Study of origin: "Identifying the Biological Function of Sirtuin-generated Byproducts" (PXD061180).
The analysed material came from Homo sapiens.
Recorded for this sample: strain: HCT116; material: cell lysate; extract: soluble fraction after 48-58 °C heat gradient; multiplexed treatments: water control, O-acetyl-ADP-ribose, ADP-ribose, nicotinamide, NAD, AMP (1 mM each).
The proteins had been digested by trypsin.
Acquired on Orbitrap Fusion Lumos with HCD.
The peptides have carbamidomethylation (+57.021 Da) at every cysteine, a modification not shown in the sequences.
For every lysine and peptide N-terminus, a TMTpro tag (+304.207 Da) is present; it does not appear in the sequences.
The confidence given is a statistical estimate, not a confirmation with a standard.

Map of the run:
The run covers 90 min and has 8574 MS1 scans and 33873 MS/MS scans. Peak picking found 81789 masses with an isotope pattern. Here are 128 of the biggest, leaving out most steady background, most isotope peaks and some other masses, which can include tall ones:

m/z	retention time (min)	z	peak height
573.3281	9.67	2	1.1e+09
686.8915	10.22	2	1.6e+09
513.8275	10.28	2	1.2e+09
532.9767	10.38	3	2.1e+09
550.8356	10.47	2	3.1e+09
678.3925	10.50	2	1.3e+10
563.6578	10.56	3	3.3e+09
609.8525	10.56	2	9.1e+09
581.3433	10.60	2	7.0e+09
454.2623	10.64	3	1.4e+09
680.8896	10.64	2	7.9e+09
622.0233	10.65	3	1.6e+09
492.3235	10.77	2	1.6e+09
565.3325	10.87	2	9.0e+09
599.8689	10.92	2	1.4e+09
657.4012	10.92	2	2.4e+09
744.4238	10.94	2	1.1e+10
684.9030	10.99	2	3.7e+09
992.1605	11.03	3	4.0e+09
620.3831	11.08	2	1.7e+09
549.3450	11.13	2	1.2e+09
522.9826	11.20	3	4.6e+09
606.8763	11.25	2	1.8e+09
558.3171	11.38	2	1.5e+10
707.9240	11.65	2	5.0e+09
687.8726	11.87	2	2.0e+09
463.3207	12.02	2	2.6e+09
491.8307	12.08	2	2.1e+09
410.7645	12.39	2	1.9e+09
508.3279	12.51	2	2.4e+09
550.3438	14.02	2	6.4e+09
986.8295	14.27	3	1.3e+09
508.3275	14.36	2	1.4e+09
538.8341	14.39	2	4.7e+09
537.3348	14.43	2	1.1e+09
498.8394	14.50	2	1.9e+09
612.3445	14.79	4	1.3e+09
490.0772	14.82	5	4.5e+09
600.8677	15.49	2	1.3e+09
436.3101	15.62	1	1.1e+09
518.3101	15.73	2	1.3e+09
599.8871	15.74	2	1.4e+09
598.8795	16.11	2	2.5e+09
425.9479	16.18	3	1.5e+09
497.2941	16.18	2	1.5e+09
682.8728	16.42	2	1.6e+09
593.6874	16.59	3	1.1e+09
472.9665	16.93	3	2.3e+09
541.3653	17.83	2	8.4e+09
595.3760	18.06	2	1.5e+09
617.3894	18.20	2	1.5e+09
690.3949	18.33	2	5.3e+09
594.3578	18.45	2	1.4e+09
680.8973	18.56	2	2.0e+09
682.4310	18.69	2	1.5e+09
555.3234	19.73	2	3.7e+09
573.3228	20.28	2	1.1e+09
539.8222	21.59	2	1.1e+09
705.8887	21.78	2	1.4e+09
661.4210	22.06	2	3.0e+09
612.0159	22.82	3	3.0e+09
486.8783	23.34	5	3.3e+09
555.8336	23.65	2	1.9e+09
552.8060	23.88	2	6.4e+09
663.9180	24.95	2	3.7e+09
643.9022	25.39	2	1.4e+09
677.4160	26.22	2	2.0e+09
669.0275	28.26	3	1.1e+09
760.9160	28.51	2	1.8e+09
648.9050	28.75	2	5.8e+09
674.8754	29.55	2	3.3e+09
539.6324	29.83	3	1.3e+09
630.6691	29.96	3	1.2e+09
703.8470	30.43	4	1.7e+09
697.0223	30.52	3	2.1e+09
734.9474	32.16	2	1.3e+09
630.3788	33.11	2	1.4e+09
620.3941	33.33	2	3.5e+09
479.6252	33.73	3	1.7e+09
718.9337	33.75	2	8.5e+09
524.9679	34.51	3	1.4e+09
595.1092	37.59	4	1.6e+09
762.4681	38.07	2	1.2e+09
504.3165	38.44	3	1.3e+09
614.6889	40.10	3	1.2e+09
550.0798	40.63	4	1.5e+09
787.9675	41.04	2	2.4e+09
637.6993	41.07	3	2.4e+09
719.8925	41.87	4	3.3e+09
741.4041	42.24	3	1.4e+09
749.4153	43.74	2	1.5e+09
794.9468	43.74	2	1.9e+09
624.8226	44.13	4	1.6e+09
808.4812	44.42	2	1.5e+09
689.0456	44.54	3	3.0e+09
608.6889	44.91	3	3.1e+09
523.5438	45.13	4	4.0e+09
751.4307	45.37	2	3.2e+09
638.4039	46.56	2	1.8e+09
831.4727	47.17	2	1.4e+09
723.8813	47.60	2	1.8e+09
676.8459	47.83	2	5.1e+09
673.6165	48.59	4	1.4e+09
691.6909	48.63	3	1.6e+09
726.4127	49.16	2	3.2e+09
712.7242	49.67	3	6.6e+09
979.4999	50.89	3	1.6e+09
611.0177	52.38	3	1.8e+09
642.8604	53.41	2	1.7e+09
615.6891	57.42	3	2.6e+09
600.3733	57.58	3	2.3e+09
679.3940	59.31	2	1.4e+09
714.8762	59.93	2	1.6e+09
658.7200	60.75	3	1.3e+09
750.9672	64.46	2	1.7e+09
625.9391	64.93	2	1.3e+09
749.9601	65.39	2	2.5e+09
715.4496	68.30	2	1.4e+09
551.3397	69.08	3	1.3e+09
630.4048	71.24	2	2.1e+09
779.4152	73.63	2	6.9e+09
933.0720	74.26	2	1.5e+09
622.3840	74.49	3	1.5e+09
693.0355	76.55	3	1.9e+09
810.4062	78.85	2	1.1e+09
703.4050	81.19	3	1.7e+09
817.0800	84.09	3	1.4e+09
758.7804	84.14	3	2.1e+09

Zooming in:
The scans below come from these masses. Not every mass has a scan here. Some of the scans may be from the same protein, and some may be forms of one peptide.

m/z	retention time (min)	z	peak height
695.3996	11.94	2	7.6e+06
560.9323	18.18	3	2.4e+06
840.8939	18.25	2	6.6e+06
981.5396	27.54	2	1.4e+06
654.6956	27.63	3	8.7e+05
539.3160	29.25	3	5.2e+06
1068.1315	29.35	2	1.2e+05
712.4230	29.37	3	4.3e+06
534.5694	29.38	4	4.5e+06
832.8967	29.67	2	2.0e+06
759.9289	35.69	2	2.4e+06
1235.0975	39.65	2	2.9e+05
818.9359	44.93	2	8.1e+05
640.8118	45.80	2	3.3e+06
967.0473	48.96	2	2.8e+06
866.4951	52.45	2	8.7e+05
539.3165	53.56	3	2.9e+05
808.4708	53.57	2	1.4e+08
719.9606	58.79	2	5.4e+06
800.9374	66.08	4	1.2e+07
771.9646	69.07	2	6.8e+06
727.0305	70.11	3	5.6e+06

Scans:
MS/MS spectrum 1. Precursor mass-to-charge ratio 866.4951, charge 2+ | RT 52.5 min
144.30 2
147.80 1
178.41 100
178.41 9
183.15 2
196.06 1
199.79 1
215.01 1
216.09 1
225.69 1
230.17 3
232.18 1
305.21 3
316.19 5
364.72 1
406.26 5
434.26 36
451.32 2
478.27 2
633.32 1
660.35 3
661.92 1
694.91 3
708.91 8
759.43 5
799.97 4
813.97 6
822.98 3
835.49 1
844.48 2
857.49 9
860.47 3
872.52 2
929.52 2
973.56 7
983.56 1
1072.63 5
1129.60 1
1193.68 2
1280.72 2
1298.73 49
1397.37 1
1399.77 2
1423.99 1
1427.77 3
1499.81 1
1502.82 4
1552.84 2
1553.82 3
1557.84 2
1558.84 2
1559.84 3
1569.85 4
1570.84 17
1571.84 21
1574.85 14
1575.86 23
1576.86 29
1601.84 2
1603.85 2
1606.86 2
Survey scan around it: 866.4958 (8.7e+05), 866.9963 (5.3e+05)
Leading candidate: EPEVTISSIRPIS 99%
Peak assignments: intact tag (305.21) | y(3)+ (316.19) | a(1)+ (406.26) | b(1)+ (434.26) | b(3)+ (660.35) | b(10)++ (708.91) | b(4)+ (759.43) | b(12)++ (813.97) | precursor-H2O++ (857.49) | b(5)+ (860.47) | y(8)+ (872.52) | y(10)+ (1072.63) | b(8)-H2O+ (1129.60) | y(12)-H2O+ (1280.72) | y(12)+ (1298.73) | b(10)-NH3+ (1399.77)

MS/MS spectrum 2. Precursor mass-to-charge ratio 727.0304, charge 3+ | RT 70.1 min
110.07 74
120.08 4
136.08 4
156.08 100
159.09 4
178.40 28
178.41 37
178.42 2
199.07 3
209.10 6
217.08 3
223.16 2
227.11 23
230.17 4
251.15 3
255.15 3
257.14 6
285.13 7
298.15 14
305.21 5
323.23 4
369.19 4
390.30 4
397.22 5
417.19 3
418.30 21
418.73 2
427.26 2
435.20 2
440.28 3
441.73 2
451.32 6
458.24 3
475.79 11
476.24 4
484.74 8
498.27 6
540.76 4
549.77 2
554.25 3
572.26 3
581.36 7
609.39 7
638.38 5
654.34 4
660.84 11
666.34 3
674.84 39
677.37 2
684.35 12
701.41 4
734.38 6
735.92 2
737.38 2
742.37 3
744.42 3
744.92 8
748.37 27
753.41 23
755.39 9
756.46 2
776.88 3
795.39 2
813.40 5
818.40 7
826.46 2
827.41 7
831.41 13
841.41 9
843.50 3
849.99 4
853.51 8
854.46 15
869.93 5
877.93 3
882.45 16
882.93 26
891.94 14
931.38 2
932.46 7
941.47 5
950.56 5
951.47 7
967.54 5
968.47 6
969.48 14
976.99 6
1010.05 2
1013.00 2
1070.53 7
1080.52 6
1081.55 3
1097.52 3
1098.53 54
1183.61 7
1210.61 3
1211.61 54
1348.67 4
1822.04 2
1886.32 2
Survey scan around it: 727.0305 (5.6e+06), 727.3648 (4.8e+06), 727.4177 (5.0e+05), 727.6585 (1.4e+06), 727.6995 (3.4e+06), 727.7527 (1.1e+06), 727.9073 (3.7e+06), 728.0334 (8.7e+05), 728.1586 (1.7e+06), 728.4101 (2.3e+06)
Leading candidate: LYGDESELHFWTVAAH 99%
Peak assignments: imm H (110.07) | imm F (120.08) | imm Y (136.08) | y(1)+ (156.08) | imm W (159.09) | internal ES-H2O (199.07) | y(2)-H2O+ (209.10) | internal ES (217.08) | internal LH-CO (223.16) | y(2)+ (227.11) | internal LH (251.15) | internal HF-CO (257.14) | internal HF (285.13) | y(3)+ (298.15) | intact tag (305.21) | a(1)+ (390.30) | y(4)+ (397.22) | internal FWT-H2O (417.19) | b(1)+ (418.30) | internal FWT (435.20) | internal WTVA (458.24) | y(8)++ (484.74) | y(5)+ (498.27) | internal HFWT (572.26) | b(2)+ (581.36) | b(3)+ (638.38) | y(6)-H2O+ (666.34) | b(9)++ (674.84) | y(6)+ (684.35) | b(10)++ (748.37) | b(4)+ (753.41) | y(7)-H2O+ (813.40) | y(7)+ (831.41) | b(11)++ (841.41) | a(5)+ (854.46) | b(5)+ (882.45) | b(12)-H2O++ (882.93) | b(12)++ (891.94) | b(13)-H2O++ (932.46) | b(13)++ (941.47) | b(6)-H2O+ (951.47) | y(8)+ (968.47) | b(6)+ (969.48) | b(14)++ (976.99) | a(7)+ (1070.53) | b(7)-H2O+ (1080.52) | y(9)+ (1081.55) | b(7)+ (1098.53) | a(8)+ (1183.61) | y(10)+ (1210.61) | b(8)+ (1211.61) | b(9)+ (1348.67)

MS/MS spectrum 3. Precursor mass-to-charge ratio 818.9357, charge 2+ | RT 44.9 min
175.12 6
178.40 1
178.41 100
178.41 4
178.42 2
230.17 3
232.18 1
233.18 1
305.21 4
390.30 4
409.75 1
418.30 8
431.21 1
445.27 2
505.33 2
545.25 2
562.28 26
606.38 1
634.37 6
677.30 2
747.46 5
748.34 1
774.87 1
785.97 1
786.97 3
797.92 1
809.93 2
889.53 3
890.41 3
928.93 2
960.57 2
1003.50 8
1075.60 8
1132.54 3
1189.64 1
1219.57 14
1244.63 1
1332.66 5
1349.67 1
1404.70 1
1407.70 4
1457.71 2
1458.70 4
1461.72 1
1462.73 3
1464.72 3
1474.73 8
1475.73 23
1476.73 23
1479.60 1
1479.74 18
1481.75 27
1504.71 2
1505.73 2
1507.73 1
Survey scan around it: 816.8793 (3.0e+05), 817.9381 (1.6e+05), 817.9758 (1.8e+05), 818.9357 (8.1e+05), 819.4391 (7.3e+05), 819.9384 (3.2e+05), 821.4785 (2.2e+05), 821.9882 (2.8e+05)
Leading candidate: LSELAAADNCLR 99%
Peak assignments: y(1)+ (175.12) | intact tag (305.21) | a(1)+ (390.30) | b(1)+ (418.30) | y(3)-NH3+ (431.21) | b(2)+ (505.33) | y(4)-NH3+ (545.25) | y(4)+ (562.28) | a(3)+ (606.38) | b(3)+ (634.37) | y(5)+ (677.30) | b(4)+ (747.46) | y(6)+ (748.34) | precursor-H2O++ (809.93) | b(6)+ (889.53) | y(8)+ (890.41) | b(7)+ (960.57) | y(9)+ (1003.50) | b(8)+ (1075.60) | y(10)+ (1132.54) | b(9)+ (1189.64) | y(11)+ (1219.57) | b(10)+ (1349.67)

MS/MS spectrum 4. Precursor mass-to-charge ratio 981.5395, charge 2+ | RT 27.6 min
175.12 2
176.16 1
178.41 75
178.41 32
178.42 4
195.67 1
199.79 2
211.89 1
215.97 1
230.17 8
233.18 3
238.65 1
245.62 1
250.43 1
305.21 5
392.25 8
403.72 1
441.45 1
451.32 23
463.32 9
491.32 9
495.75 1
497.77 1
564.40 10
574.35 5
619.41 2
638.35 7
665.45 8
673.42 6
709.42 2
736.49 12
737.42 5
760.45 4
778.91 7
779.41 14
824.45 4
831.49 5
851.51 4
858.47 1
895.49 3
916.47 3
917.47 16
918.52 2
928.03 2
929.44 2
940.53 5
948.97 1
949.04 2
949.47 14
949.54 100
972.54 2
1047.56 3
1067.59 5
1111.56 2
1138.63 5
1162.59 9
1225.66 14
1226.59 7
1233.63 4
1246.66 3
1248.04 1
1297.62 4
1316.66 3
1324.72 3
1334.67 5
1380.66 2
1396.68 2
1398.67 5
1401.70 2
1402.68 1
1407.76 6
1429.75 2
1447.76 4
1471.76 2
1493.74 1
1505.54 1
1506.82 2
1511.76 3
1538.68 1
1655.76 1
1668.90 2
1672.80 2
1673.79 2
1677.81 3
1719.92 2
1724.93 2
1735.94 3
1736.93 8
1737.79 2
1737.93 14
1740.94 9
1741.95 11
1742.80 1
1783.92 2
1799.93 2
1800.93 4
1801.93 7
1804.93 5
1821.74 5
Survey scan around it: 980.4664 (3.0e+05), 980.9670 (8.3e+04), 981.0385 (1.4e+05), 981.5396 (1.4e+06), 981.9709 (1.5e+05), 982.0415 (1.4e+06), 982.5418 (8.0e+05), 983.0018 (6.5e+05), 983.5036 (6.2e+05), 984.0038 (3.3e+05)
Leading candidate: SVM(ox)VSASEDATIK 99%
Peak assignments: intact tag (305.21) | b(1)+ (392.25) | y(1)+ (451.32) | a(2)+ (463.32) | b(2)+ (491.32) | y(2)+ (564.40) | b(3)-CH4SO+ (574.35) | b(3)+ (638.35) | y(3)+ (665.45) | b(4)-CH4SO+ (673.42) | a(4)+ (709.42) | y(4)+ (736.49) | b(4)+ (737.42) | b(5)-CH4SO+ (760.45) | b(5)+ (824.45) | b(6)-CH4SO+ (831.49) | y(5)+ (851.51) | b(6)+ (895.49) | b(7)-CH4SO+ (918.52) | precursor-CH4SO++ (949.54) | precursor-H2O++ (972.54) | b(8)-CH4SO+ (1047.56) | y(7)+ (1067.59) | b(8)+ (1111.56) | y(8)+ (1138.63) | b(9)-CH4SO+ (1162.59) | y(9)+ (1225.66) | b(9)+ (1226.59) | b(10)-CH4SO+ (1233.63) | b(10)+ (1297.62) | y(10)+ (1324.72) | b(11)-CH4SO+ (1334.67) | b(11)-H2O+ (1380.66) | b(11)+ (1398.67) | y(11)-CH4SO+ (1407.76) | b(12)-CH4SO+ (1447.76) | y(11)+ (1471.76) | b(12)-H2O+ (1493.74) | y(12)-CH4SO+ (1506.82) | b(12)+ (1511.76)

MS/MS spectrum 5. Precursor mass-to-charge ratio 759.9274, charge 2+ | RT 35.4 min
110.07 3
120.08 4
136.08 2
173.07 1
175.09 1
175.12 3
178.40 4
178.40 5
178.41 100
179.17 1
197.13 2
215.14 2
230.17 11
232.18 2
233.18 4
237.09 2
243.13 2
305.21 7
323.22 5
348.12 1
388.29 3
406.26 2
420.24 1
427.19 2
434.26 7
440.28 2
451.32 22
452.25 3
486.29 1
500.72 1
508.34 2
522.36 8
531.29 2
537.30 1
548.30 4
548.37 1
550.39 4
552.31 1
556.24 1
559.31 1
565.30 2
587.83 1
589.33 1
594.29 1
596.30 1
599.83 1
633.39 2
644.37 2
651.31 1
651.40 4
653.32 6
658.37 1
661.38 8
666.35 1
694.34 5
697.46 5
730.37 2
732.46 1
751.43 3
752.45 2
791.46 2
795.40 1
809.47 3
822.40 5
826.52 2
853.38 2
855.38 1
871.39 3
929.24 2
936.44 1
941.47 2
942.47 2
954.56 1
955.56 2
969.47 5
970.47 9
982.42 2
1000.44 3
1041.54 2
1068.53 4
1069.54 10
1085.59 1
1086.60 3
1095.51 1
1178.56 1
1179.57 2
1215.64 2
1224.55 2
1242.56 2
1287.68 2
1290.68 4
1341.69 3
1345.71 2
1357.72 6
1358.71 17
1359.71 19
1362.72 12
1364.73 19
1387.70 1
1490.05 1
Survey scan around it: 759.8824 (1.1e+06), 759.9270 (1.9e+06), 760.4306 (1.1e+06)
Leading candidate: EMEQFVK 99%
Peak assignments: imm F (120.08) | intact tag (305.21) | a(1)+ (406.26) | b(1)+ (434.26) | y(1)+ (451.32) | a(2)+ (537.30) | y(2)+ (550.39) | b(2)+ (565.30) | a(3)+ (666.35) | b(3)+ (694.34) | y(3)+ (697.46) | b(4)+ (822.40) | a(5)+ (941.47) | y(5)+ (954.56) | b(5)+ (969.47) | b(6)+ (1068.53) | y(6)+ (1085.59)

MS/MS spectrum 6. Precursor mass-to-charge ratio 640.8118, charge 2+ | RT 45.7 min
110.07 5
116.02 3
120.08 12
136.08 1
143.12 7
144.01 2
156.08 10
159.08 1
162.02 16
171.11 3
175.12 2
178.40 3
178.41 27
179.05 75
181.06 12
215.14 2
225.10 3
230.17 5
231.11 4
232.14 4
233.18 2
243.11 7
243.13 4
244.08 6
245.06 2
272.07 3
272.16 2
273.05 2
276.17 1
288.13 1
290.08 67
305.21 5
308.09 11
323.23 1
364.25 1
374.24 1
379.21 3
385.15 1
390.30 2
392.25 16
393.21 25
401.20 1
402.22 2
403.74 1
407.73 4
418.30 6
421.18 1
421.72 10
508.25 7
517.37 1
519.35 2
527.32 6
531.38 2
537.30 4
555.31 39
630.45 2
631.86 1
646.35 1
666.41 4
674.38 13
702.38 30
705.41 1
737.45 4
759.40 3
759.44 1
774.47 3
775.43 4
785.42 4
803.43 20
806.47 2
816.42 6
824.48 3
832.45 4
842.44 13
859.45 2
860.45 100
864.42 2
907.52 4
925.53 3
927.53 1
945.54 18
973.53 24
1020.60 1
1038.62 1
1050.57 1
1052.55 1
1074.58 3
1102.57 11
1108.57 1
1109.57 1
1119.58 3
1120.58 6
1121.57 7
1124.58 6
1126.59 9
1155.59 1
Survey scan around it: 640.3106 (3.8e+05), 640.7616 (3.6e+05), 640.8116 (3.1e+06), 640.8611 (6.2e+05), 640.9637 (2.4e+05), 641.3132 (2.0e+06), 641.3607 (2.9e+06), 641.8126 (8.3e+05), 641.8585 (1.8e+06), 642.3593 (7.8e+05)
Leading candidate: unidentified

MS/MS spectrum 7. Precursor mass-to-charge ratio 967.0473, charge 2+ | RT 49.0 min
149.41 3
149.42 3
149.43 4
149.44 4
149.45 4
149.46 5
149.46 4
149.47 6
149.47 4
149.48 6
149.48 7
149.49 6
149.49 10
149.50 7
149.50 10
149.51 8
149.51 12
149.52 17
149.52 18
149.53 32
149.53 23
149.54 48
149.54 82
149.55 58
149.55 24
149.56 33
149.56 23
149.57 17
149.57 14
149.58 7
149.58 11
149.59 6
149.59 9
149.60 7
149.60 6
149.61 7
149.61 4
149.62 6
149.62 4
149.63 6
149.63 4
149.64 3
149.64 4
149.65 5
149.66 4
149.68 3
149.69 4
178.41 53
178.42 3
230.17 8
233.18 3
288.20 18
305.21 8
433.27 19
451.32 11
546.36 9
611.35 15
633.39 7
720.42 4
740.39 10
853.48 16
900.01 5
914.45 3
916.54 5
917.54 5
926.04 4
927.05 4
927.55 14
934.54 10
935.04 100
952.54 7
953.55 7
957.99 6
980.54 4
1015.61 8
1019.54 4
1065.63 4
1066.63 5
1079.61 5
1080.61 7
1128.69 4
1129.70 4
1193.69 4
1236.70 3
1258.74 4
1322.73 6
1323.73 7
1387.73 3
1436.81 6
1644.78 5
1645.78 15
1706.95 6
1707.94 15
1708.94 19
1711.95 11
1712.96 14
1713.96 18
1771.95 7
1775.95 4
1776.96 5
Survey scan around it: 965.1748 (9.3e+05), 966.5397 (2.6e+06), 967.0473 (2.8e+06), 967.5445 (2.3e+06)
Leading candidate: QLSSM(ox)LVLECK with an M+1 precursor 90%
Peak assignments: intact tag (305.21) | b(1)+ (433.27) | y(1)+ (451.32) | b(2)+ (546.36) | y(2)+ (611.35) | b(3)+ (633.39) | b(4)+ (720.42) | y(3)+ (740.39) | y(4)+ (853.48) | b(6)-CH4SO+ (916.54) | b(6)-CH4SO+ 13C (917.54) | y(5)-H2O+ (934.54) | y(5)+ (952.54) | y(5)+ 13C (953.55) | b(6)+ (980.54) | b(7)-CH4SO+ (1015.61) | y(6)+ (1065.63) | y(6)+ 13C (1066.63) | b(7)+ (1079.61) | b(7)+ 13C (1080.61) | b(8)-CH4SO+ (1128.69) | b(8)-CH4SO+ 13C (1129.70) | y(9)-CH4SO+ (1322.73) | y(9)-CH4SO+ 13C (1323.73)

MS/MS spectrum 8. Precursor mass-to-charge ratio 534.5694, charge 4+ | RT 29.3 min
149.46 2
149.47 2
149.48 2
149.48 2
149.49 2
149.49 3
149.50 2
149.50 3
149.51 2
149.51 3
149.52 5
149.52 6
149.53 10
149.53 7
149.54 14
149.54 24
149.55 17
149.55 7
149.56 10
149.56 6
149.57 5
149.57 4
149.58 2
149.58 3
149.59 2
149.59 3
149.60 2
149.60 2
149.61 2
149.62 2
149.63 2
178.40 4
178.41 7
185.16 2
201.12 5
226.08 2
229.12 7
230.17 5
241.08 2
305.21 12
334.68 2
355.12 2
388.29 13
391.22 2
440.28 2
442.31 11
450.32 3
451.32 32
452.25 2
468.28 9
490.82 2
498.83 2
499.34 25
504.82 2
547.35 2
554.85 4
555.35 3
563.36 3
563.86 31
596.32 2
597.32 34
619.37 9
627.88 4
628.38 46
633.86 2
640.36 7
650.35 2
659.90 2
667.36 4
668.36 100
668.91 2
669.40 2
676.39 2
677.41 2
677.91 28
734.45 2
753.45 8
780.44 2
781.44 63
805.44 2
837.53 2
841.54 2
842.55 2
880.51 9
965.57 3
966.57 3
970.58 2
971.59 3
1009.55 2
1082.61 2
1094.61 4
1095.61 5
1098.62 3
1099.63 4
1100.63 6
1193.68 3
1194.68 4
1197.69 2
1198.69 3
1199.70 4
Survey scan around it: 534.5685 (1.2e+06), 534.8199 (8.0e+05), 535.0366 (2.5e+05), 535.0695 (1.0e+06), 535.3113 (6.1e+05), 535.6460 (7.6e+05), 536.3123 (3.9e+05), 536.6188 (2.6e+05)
Leading candidate: YEAIVEENKK 99%
Peak assignments: internal VE-CO (201.12) | internal VE (229.12) | intact tag (305.21) | a(1)+ (440.28) | y(2)++ (442.31) | y(1)+ (451.32) | b(1)+ (468.28) | y(3)-NH3++ (490.82) | y(3)++ (499.34) | internal NK (547.35) | y(4)-H2O++ (554.85) | y(4)-NH3++ (555.35) | y(4)++ (563.86) | b(2)+ (597.32) | y(5)-H2O++ (619.37) | y(5)++ (628.38) | a(3)+ (640.36) | b(3)-H2O+ (650.35) | b(3)+ (668.36) | y(6)-H2O++ (668.91) | y(6)-NH3++ (669.40) | internal ENK (676.39) | y(6)++ (677.91) | y(7)++ (734.45) | a(4)+ (753.45) | b(4)+ (781.44) | internal EENK (805.44) | b(5)+ (880.51) | b(6)+ (1009.55)

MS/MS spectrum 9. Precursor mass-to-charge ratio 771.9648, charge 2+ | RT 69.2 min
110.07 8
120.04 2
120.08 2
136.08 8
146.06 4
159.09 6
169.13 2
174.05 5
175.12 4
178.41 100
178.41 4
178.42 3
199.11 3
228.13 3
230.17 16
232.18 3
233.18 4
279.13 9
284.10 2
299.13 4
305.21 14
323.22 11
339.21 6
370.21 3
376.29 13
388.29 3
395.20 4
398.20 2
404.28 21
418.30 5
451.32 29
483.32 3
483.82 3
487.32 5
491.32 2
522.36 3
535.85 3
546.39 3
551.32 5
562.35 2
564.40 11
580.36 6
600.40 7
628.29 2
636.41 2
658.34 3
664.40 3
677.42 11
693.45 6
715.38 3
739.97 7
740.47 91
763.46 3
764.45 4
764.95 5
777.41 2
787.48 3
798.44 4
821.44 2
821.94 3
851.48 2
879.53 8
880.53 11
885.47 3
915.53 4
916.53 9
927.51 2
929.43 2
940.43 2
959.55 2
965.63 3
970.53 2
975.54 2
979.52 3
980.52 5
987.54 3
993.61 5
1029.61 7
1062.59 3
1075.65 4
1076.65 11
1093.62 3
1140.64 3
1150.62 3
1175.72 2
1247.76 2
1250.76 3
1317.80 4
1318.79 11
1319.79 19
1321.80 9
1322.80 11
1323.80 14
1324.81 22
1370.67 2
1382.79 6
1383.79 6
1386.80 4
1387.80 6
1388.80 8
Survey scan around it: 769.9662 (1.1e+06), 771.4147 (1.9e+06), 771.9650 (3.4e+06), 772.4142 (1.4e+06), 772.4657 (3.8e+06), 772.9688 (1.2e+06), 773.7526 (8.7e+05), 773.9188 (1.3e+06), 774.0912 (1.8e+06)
Leading candidate: VM(ox)IWELK 99%
Peak assignments: imm W (159.09) | intact tag (305.21) | a(1)+ (376.29) | b(1)+ (404.28) | y(1)+ (451.32) | b(2)-CH4SO+ (487.32) | y(2)-H2O+ (546.39) | b(2)+ (551.32) | y(2)+ (564.40) | b(3)-CH4SO+ (600.40) | a(3)+ (636.41) | b(3)+ (664.40) | y(3)+ (693.45) | precursor-CH4SO++ (739.97) | precursor-NH3++ (763.46) | y(4)+ (879.53) | b(5)-CH4SO+ (915.53) | b(5)+ (979.52) | y(6)-CH4SO+ (1075.65)

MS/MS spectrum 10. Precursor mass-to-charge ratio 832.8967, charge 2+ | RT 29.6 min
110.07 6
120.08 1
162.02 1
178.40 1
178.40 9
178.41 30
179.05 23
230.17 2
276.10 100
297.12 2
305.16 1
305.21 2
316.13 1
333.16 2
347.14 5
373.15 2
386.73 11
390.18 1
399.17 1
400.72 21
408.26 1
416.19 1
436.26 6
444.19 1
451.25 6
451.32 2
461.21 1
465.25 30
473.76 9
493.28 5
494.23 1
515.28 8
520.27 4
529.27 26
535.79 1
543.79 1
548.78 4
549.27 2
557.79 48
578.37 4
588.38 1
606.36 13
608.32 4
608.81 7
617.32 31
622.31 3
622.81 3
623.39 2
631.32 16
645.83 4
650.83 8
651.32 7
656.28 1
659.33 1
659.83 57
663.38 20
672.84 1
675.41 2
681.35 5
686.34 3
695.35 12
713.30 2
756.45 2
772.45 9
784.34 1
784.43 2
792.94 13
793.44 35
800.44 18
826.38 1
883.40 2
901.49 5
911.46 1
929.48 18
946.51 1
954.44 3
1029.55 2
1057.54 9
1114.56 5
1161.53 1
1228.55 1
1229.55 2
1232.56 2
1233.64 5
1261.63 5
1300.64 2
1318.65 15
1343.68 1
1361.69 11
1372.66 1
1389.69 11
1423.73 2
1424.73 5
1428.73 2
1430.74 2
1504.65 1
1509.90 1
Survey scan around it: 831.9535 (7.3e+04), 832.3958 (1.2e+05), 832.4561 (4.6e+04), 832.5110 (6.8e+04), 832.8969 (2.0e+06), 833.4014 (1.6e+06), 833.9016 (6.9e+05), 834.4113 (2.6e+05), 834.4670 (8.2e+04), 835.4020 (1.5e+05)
Leading candidate: MGLGHEQGFGAPC 99%
Peak assignments: imm H (110.07) | imm F (120.08) | y(1)+ (179.05) | y(2)+ (276.10) | intact tag (305.21) | internal QGF (333.16) | y(3)+ (347.14) | internal QGFG (390.18) | a(1)+ (408.26) | b(1)+ (436.26) | b(6)++ (465.25) | b(2)+ (493.28) | b(7)-H2O++ (520.27) | b(7)++ (529.27) | b(8)-H2O++ (548.78) | b(8)-NH3++ (549.27) | b(8)++ (557.79) | a(3)+ (578.37) | b(3)+ (606.36) | b(9)-H2O++ (622.31) | b(9)-NH3++ (622.81) | b(9)++ (631.32) | b(10)-H2O++ (650.83) | b(10)-NH3++ (651.32) | b(10)++ (659.83) | b(4)+ (663.38) | b(11)-H2O++ (686.34) | b(11)++ (695.35) | a(5)+ (772.45) | b(5)+ (800.44) | a(6)+ (901.49) | b(6)+ (929.48) | a(7)+ (1029.55) | b(7)+ (1057.54) | b(8)+ (1114.56) | y(12)+ (1229.55) | a(9)+ (1233.64) | b(9)+ (1261.63) | b(10)-H2O+ (1300.64) | b(10)+ (1318.65) | a(11)+ (1361.69) | b(11)-NH3+ (1372.66) | b(11)+ (1389.69)

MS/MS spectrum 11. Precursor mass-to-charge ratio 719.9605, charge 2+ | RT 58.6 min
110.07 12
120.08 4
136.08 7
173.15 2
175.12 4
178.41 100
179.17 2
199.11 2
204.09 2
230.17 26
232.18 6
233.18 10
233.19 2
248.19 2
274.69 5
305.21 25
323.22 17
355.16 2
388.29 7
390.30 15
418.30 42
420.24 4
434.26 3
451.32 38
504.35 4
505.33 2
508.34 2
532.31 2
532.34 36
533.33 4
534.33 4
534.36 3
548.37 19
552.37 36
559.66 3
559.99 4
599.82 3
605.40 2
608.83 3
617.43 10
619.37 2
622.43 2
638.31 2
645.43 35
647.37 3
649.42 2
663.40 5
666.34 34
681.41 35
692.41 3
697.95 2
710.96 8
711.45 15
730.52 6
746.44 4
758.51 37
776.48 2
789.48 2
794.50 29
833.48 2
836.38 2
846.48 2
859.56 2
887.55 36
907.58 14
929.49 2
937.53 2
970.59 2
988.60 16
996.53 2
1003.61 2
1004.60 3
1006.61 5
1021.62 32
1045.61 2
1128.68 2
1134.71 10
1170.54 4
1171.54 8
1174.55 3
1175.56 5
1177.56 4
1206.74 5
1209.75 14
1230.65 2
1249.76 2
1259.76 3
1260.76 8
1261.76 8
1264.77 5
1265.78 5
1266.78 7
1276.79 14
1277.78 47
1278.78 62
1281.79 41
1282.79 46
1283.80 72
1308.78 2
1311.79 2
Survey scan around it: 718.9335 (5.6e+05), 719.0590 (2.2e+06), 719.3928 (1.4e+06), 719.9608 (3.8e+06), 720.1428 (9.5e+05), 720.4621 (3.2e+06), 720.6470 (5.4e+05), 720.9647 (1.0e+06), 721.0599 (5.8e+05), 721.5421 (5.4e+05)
Leading candidate: LNLLETK 90% or INIIETK 10%
Peak assignments (top candidate): intact tag (305.21) | a(1)+ (390.30) | b(1)+ (418.30) | y(1)+ (451.32) | a(2)+ (504.35) | b(2)+ (532.34) | y(2)-H2O+ (534.36) | y(2)+ (552.37) | a(3)+ (617.43) | b(3)+ (645.43) | y(3)-H2O+ (663.40) | y(3)+ (681.41) | precursor-H2O++ (710.96) | precursor-NH3++ (711.45) | a(4)+ (730.52) | b(4)+ (758.51) | y(4)-H2O+ (776.48) | y(4)+ (794.50) | a(5)+ (859.56) | b(5)+ (887.55) | y(5)+ (907.58) | b(6)-H2O+ (970.59) | b(6)+ (988.60) | y(6)-H2O+ (1003.61) | y(6)-NH3+ (1004.60) | y(6)+ (1021.62)

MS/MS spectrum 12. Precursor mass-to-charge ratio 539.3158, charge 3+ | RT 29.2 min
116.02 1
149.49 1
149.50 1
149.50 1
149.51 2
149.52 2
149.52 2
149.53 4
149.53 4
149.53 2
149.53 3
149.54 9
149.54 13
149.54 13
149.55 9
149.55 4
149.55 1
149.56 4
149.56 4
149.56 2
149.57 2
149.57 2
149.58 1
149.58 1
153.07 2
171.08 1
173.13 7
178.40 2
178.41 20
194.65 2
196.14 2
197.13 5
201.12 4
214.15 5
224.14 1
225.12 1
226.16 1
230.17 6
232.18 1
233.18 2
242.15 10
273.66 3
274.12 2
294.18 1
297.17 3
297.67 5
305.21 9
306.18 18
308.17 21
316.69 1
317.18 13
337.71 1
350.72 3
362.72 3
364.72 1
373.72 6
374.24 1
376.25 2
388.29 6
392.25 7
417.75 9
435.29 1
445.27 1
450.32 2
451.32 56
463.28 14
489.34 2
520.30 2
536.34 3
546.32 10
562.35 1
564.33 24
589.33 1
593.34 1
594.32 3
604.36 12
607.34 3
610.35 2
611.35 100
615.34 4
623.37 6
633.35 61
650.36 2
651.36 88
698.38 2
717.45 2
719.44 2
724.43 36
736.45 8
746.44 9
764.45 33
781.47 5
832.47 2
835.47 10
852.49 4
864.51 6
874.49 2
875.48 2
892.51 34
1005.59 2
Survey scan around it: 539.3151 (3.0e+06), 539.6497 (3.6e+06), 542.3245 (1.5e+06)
Leading candidate: SATSLQICK 99%
Peak assignments: internal SL-CO (173.13) | internal SL (201.12) | internal LQ-CO (214.15) | y(1)++ (226.16) | internal LQ (242.15) | internal IC (274.12) | y(2)-NH3++ (297.67) | intact tag (305.21) | y(2)++ (306.18) | y(3)++ (362.72) | b(1)+ (392.25) | a(2)+ (435.29) | b(2)-H2O+ (445.27) | y(1)+ (451.32) | b(2)+ (463.28) | a(3)+ (536.34) | b(3)-H2O+ (546.32) | b(3)+ (564.33) | y(2)-H2O+ (593.34) | y(2)-NH3+ (594.32) | y(2)+ (611.35) | a(4)+ (623.37) | b(4)-H2O+ (633.35) | b(4)+ (651.36) | y(3)+ (724.43) | a(5)+ (736.45) | b(5)-H2O+ (746.44) | b(5)+ (764.45) | y(4)-NH3+ (835.47) | y(4)+ (852.49) | a(6)+ (864.51) | b(6)-H2O+ (874.49) | b(6)-NH3+ (875.48) | b(6)+ (892.51) | b(7)+ (1005.59)

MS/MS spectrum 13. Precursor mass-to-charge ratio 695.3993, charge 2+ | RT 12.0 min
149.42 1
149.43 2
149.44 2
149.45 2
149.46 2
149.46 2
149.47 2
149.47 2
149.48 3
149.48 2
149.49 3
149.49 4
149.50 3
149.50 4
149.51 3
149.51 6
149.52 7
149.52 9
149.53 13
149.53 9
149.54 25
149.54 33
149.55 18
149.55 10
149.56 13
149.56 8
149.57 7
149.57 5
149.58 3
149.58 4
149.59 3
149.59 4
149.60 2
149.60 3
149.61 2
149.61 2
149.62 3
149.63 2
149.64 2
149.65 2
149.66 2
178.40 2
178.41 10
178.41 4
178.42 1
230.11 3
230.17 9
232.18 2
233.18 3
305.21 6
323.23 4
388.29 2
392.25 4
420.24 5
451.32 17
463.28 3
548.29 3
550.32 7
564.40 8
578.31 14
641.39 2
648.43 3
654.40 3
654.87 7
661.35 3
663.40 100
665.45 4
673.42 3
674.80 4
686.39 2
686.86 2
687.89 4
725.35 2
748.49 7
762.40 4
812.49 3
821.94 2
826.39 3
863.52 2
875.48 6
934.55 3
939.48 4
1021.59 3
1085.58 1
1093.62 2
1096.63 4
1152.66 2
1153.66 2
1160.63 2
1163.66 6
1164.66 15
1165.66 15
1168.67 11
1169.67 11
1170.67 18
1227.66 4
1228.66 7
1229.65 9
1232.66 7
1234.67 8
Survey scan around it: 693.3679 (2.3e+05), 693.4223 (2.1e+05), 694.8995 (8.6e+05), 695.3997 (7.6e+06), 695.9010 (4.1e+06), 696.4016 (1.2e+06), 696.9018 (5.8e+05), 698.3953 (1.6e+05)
Leading candidate: SADM(ox)TIK 80%
Peak assignments: intact tag (305.21) | b(1)+ (392.25) | y(1)+ (451.32) | b(2)+ (463.28) | a(3)+ (550.32) | y(2)+ (564.40) | b(3)+ (578.31) | y(3)-NH3+ (648.43) | b(4)-CH4SO+ (661.35) | precursor-CH4SO++ (663.40) | y(3)+ (665.45) | precursor-H2O++ (686.39) | b(4)+ (725.35) | y(4)-CH4SO+ (748.49) | b(5)-CH4SO+ (762.40) | y(4)+ (812.49) | b(5)+ (826.39) | y(5)-CH4SO+ (863.52) | b(6)-CH4SO+ (875.48) | y(6)-CH4SO+ (934.55) | b(6)+ (939.48)

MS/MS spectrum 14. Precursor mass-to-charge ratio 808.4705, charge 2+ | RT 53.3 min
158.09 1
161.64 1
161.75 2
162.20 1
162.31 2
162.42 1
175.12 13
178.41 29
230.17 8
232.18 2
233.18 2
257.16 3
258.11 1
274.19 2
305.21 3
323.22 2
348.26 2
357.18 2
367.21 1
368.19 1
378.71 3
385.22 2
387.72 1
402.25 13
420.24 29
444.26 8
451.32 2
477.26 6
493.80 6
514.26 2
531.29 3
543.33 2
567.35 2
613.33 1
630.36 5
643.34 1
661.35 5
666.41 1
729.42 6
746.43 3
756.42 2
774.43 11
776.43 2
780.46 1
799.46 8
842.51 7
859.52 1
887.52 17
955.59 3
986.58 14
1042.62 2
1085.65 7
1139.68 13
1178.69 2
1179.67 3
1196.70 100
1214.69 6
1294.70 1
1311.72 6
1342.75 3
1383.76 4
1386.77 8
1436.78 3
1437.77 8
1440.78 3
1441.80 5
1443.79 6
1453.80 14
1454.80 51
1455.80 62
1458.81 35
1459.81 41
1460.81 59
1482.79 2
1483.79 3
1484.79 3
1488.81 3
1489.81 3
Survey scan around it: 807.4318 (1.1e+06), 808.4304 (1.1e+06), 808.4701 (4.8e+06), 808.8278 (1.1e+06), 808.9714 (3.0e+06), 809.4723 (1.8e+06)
Leading candidate: DGPSLLVVEQVR 99%
Peak assignments: y(1)-NH3+ (158.09) | y(1)+ (175.12) | y(2)-NH3+ (257.16) | internal EQ (258.11) | y(2)+ (274.19) | intact tag (305.21) | internal VEQ (357.18) | y(3)-NH3+ (385.22) | y(3)+ (402.25) | b(1)+ (420.24) | b(2)+ (477.26) | y(4)-NH3+ (514.26) | y(4)+ (531.29) | y(5)-NH3+ (613.33) | y(5)+ (630.36) | b(4)-H2O+ (643.34) | b(4)+ (661.35) | y(6)+ (729.42) | a(5)+ (746.43) | b(5)-H2O+ (756.42) | b(5)+ (774.43) | precursor-H2O++ (799.46) | y(7)+ (842.51) | a(6)+ (859.52) | b(6)+ (887.52) | y(8)+ (955.59) | b(7)+ (986.58) | y(9)+ (1042.62) | b(8)+ (1085.65) | y(10)+ (1139.68) | y(11)-H2O+ (1178.69) | y(11)-NH3+ (1179.67) | y(11)+ (1196.70) | b(9)+ (1214.69) | b(10)+ (1342.75)

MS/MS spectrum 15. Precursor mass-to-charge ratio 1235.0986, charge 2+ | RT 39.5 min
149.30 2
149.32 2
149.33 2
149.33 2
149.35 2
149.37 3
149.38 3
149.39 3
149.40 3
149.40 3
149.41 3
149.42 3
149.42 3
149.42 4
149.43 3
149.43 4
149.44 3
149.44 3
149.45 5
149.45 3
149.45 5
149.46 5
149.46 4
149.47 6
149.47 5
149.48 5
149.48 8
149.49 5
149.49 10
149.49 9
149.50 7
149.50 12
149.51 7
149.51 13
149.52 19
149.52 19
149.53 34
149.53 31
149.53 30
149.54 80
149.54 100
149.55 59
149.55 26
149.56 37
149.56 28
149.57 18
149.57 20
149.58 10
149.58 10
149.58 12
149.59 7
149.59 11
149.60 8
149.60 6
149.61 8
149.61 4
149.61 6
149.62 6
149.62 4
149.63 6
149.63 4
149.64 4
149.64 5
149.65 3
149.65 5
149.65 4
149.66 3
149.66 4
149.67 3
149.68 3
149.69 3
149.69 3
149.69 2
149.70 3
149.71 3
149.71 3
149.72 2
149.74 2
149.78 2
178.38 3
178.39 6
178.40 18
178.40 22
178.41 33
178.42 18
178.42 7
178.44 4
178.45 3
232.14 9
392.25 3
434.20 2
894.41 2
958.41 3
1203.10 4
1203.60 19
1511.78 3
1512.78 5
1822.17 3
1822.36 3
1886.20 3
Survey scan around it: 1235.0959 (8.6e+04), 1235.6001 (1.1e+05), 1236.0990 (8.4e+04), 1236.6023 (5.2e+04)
Leading candidate: unknown

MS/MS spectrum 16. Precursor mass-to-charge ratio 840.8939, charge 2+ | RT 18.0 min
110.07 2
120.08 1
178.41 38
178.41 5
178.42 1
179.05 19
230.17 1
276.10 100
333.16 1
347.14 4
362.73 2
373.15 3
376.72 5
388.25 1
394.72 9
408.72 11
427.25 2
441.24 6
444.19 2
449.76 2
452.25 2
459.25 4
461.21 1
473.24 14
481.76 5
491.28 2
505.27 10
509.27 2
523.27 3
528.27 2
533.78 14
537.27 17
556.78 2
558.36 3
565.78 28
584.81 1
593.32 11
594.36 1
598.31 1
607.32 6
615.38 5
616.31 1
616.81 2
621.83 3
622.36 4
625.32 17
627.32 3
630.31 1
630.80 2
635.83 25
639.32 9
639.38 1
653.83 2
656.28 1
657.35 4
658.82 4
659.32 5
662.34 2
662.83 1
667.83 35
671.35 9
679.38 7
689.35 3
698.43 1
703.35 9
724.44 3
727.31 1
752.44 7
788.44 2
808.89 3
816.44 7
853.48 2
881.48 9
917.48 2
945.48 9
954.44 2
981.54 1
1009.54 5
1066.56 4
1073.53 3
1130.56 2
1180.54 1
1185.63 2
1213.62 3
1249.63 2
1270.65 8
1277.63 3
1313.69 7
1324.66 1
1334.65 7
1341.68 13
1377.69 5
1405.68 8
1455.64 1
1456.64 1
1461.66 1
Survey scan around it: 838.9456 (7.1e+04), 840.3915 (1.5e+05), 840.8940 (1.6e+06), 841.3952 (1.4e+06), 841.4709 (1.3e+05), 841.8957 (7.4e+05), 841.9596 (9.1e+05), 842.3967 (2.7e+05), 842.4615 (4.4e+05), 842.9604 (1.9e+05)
Against scan 10, the neutral mass is about 15.99 Da heavier. The peaks in common include that scan's y(1)+, y(2)+ and y(3)+. Moved by the same mass: that scan's b(1)+ to 452.25, b(2)+ to 509.27, b(3)+ to 622.36, b(4)+ to 679.38, b(5)+ to 816.44.
Leading candidate: M(ox)GLGHEQGFGAPC 99%
Peak assignments: imm H (110.07) | imm F (120.08) | y(1)+ (179.05) | y(2)+ (276.10) | internal QGF (333.16) | y(3)+ (347.14) | b(1)+ (452.25) | b(6)++ (473.24) | b(2)+ (509.27) | b(7)-H2O++ (528.27) | b(7)++ (537.27) | b(8)-H2O++ (556.78) | b(3)-CH4SO+ (558.36) | b(8)++ (565.78) | a(3)+ (594.36) | b(4)-CH4SO+ (615.38) | b(3)+ (622.36) | b(9)-H2O++ (630.31) | b(9)-NH3++ (630.80) | b(9)++ (639.32) | b(10)-H2O++ (658.82) | b(10)-NH3++ (659.32) | b(10)++ (667.83) | b(4)+ (679.38) | b(11)++ (703.35) | b(5)-CH4SO+ (752.44) | a(5)+ (788.44) | precursor-CH4SO++ (808.89) | b(5)+ (816.44) | b(6)-CH4SO+ (881.48) | a(6)+ (917.48) | b(6)+ (945.48) | b(7)-CH4SO+ (1009.54) | b(8)-CH4SO+ (1066.56) | b(7)+ (1073.53) | b(8)+ (1130.56) | b(9)-CH4SO+ (1213.62) | a(9)+ (1249.63) | b(10)-CH4SO+ (1270.65) | b(9)+ (1277.63) | b(10)+ (1334.65) | b(11)-CH4SO+ (1341.68) | a(11)+ (1377.69) | b(11)+ (1405.68)

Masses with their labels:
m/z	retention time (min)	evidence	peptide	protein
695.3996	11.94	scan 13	SADM(ox)TIK (uncertain)	PAFAH1B1, if the peptide is right
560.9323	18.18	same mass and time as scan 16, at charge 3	M(ox)GLGHEQGFGAPC	TES
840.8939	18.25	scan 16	M(ox)GLGHEQGFGAPC	TES
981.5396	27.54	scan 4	SVM(ox)VSASEDATIK	PAFAH1B1
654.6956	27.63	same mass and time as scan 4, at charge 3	SVM(ox)VSASEDATIK	PAFAH1B1
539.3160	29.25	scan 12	SATSLQICK	LRRC47
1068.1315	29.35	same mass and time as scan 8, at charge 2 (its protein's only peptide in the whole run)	YEAIVEENKK	MYCBP (rests on one peptide)
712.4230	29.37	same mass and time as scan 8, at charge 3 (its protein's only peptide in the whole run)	YEAIVEENKK	MYCBP (rests on one peptide)
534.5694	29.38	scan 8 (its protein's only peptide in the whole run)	YEAIVEENKK	MYCBP (rests on one peptide)
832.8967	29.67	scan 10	MGLGHEQGFGAPC	TES
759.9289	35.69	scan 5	EMEQFVK	TES
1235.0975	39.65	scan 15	no label	-
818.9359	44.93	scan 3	LSELAAADNCLR	LRRC47
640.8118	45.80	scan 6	no label	-
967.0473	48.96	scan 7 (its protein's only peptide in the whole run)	QLSSM(ox)LVLECK with an M+1 precursor	CTTNBP2NL (rests on one peptide)
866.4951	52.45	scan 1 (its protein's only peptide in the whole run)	EPEVTISSIRPIS	ARFGAP2 (rests on one peptide)
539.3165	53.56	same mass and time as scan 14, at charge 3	DGPSLLVVEQVR	LRRC47
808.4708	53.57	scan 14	DGPSLLVVEQVR	LRRC47
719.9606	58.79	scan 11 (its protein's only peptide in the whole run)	LNLLETK	PATL1 (or a close relative) (rests on one peptide)
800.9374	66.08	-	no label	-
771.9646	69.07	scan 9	VM(ox)IWELK	WDR11
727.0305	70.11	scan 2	LYGDESELHFWTVAAH	WDR11

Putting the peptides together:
- Scans 2 and 9: 2 peptides of WD repeat-containing protein 11 (WDR11, Q9BZH6). These scans cover residues 380-386 and 919-934 of its 1224 residues.
- Scans 3, 12 and 14: 3 peptides of Leucine-rich repeat-containing protein 47 (LRRC47, Q8N1G4). These scans cover residues 181-192, 485-493 and 543-554 of its 583 residues.
- Scans 5, 10 and 16: 2 peptides of Testin (TES, Q9UGI8). These scans cover residues 10-22 and 174-180 of its 421 residues.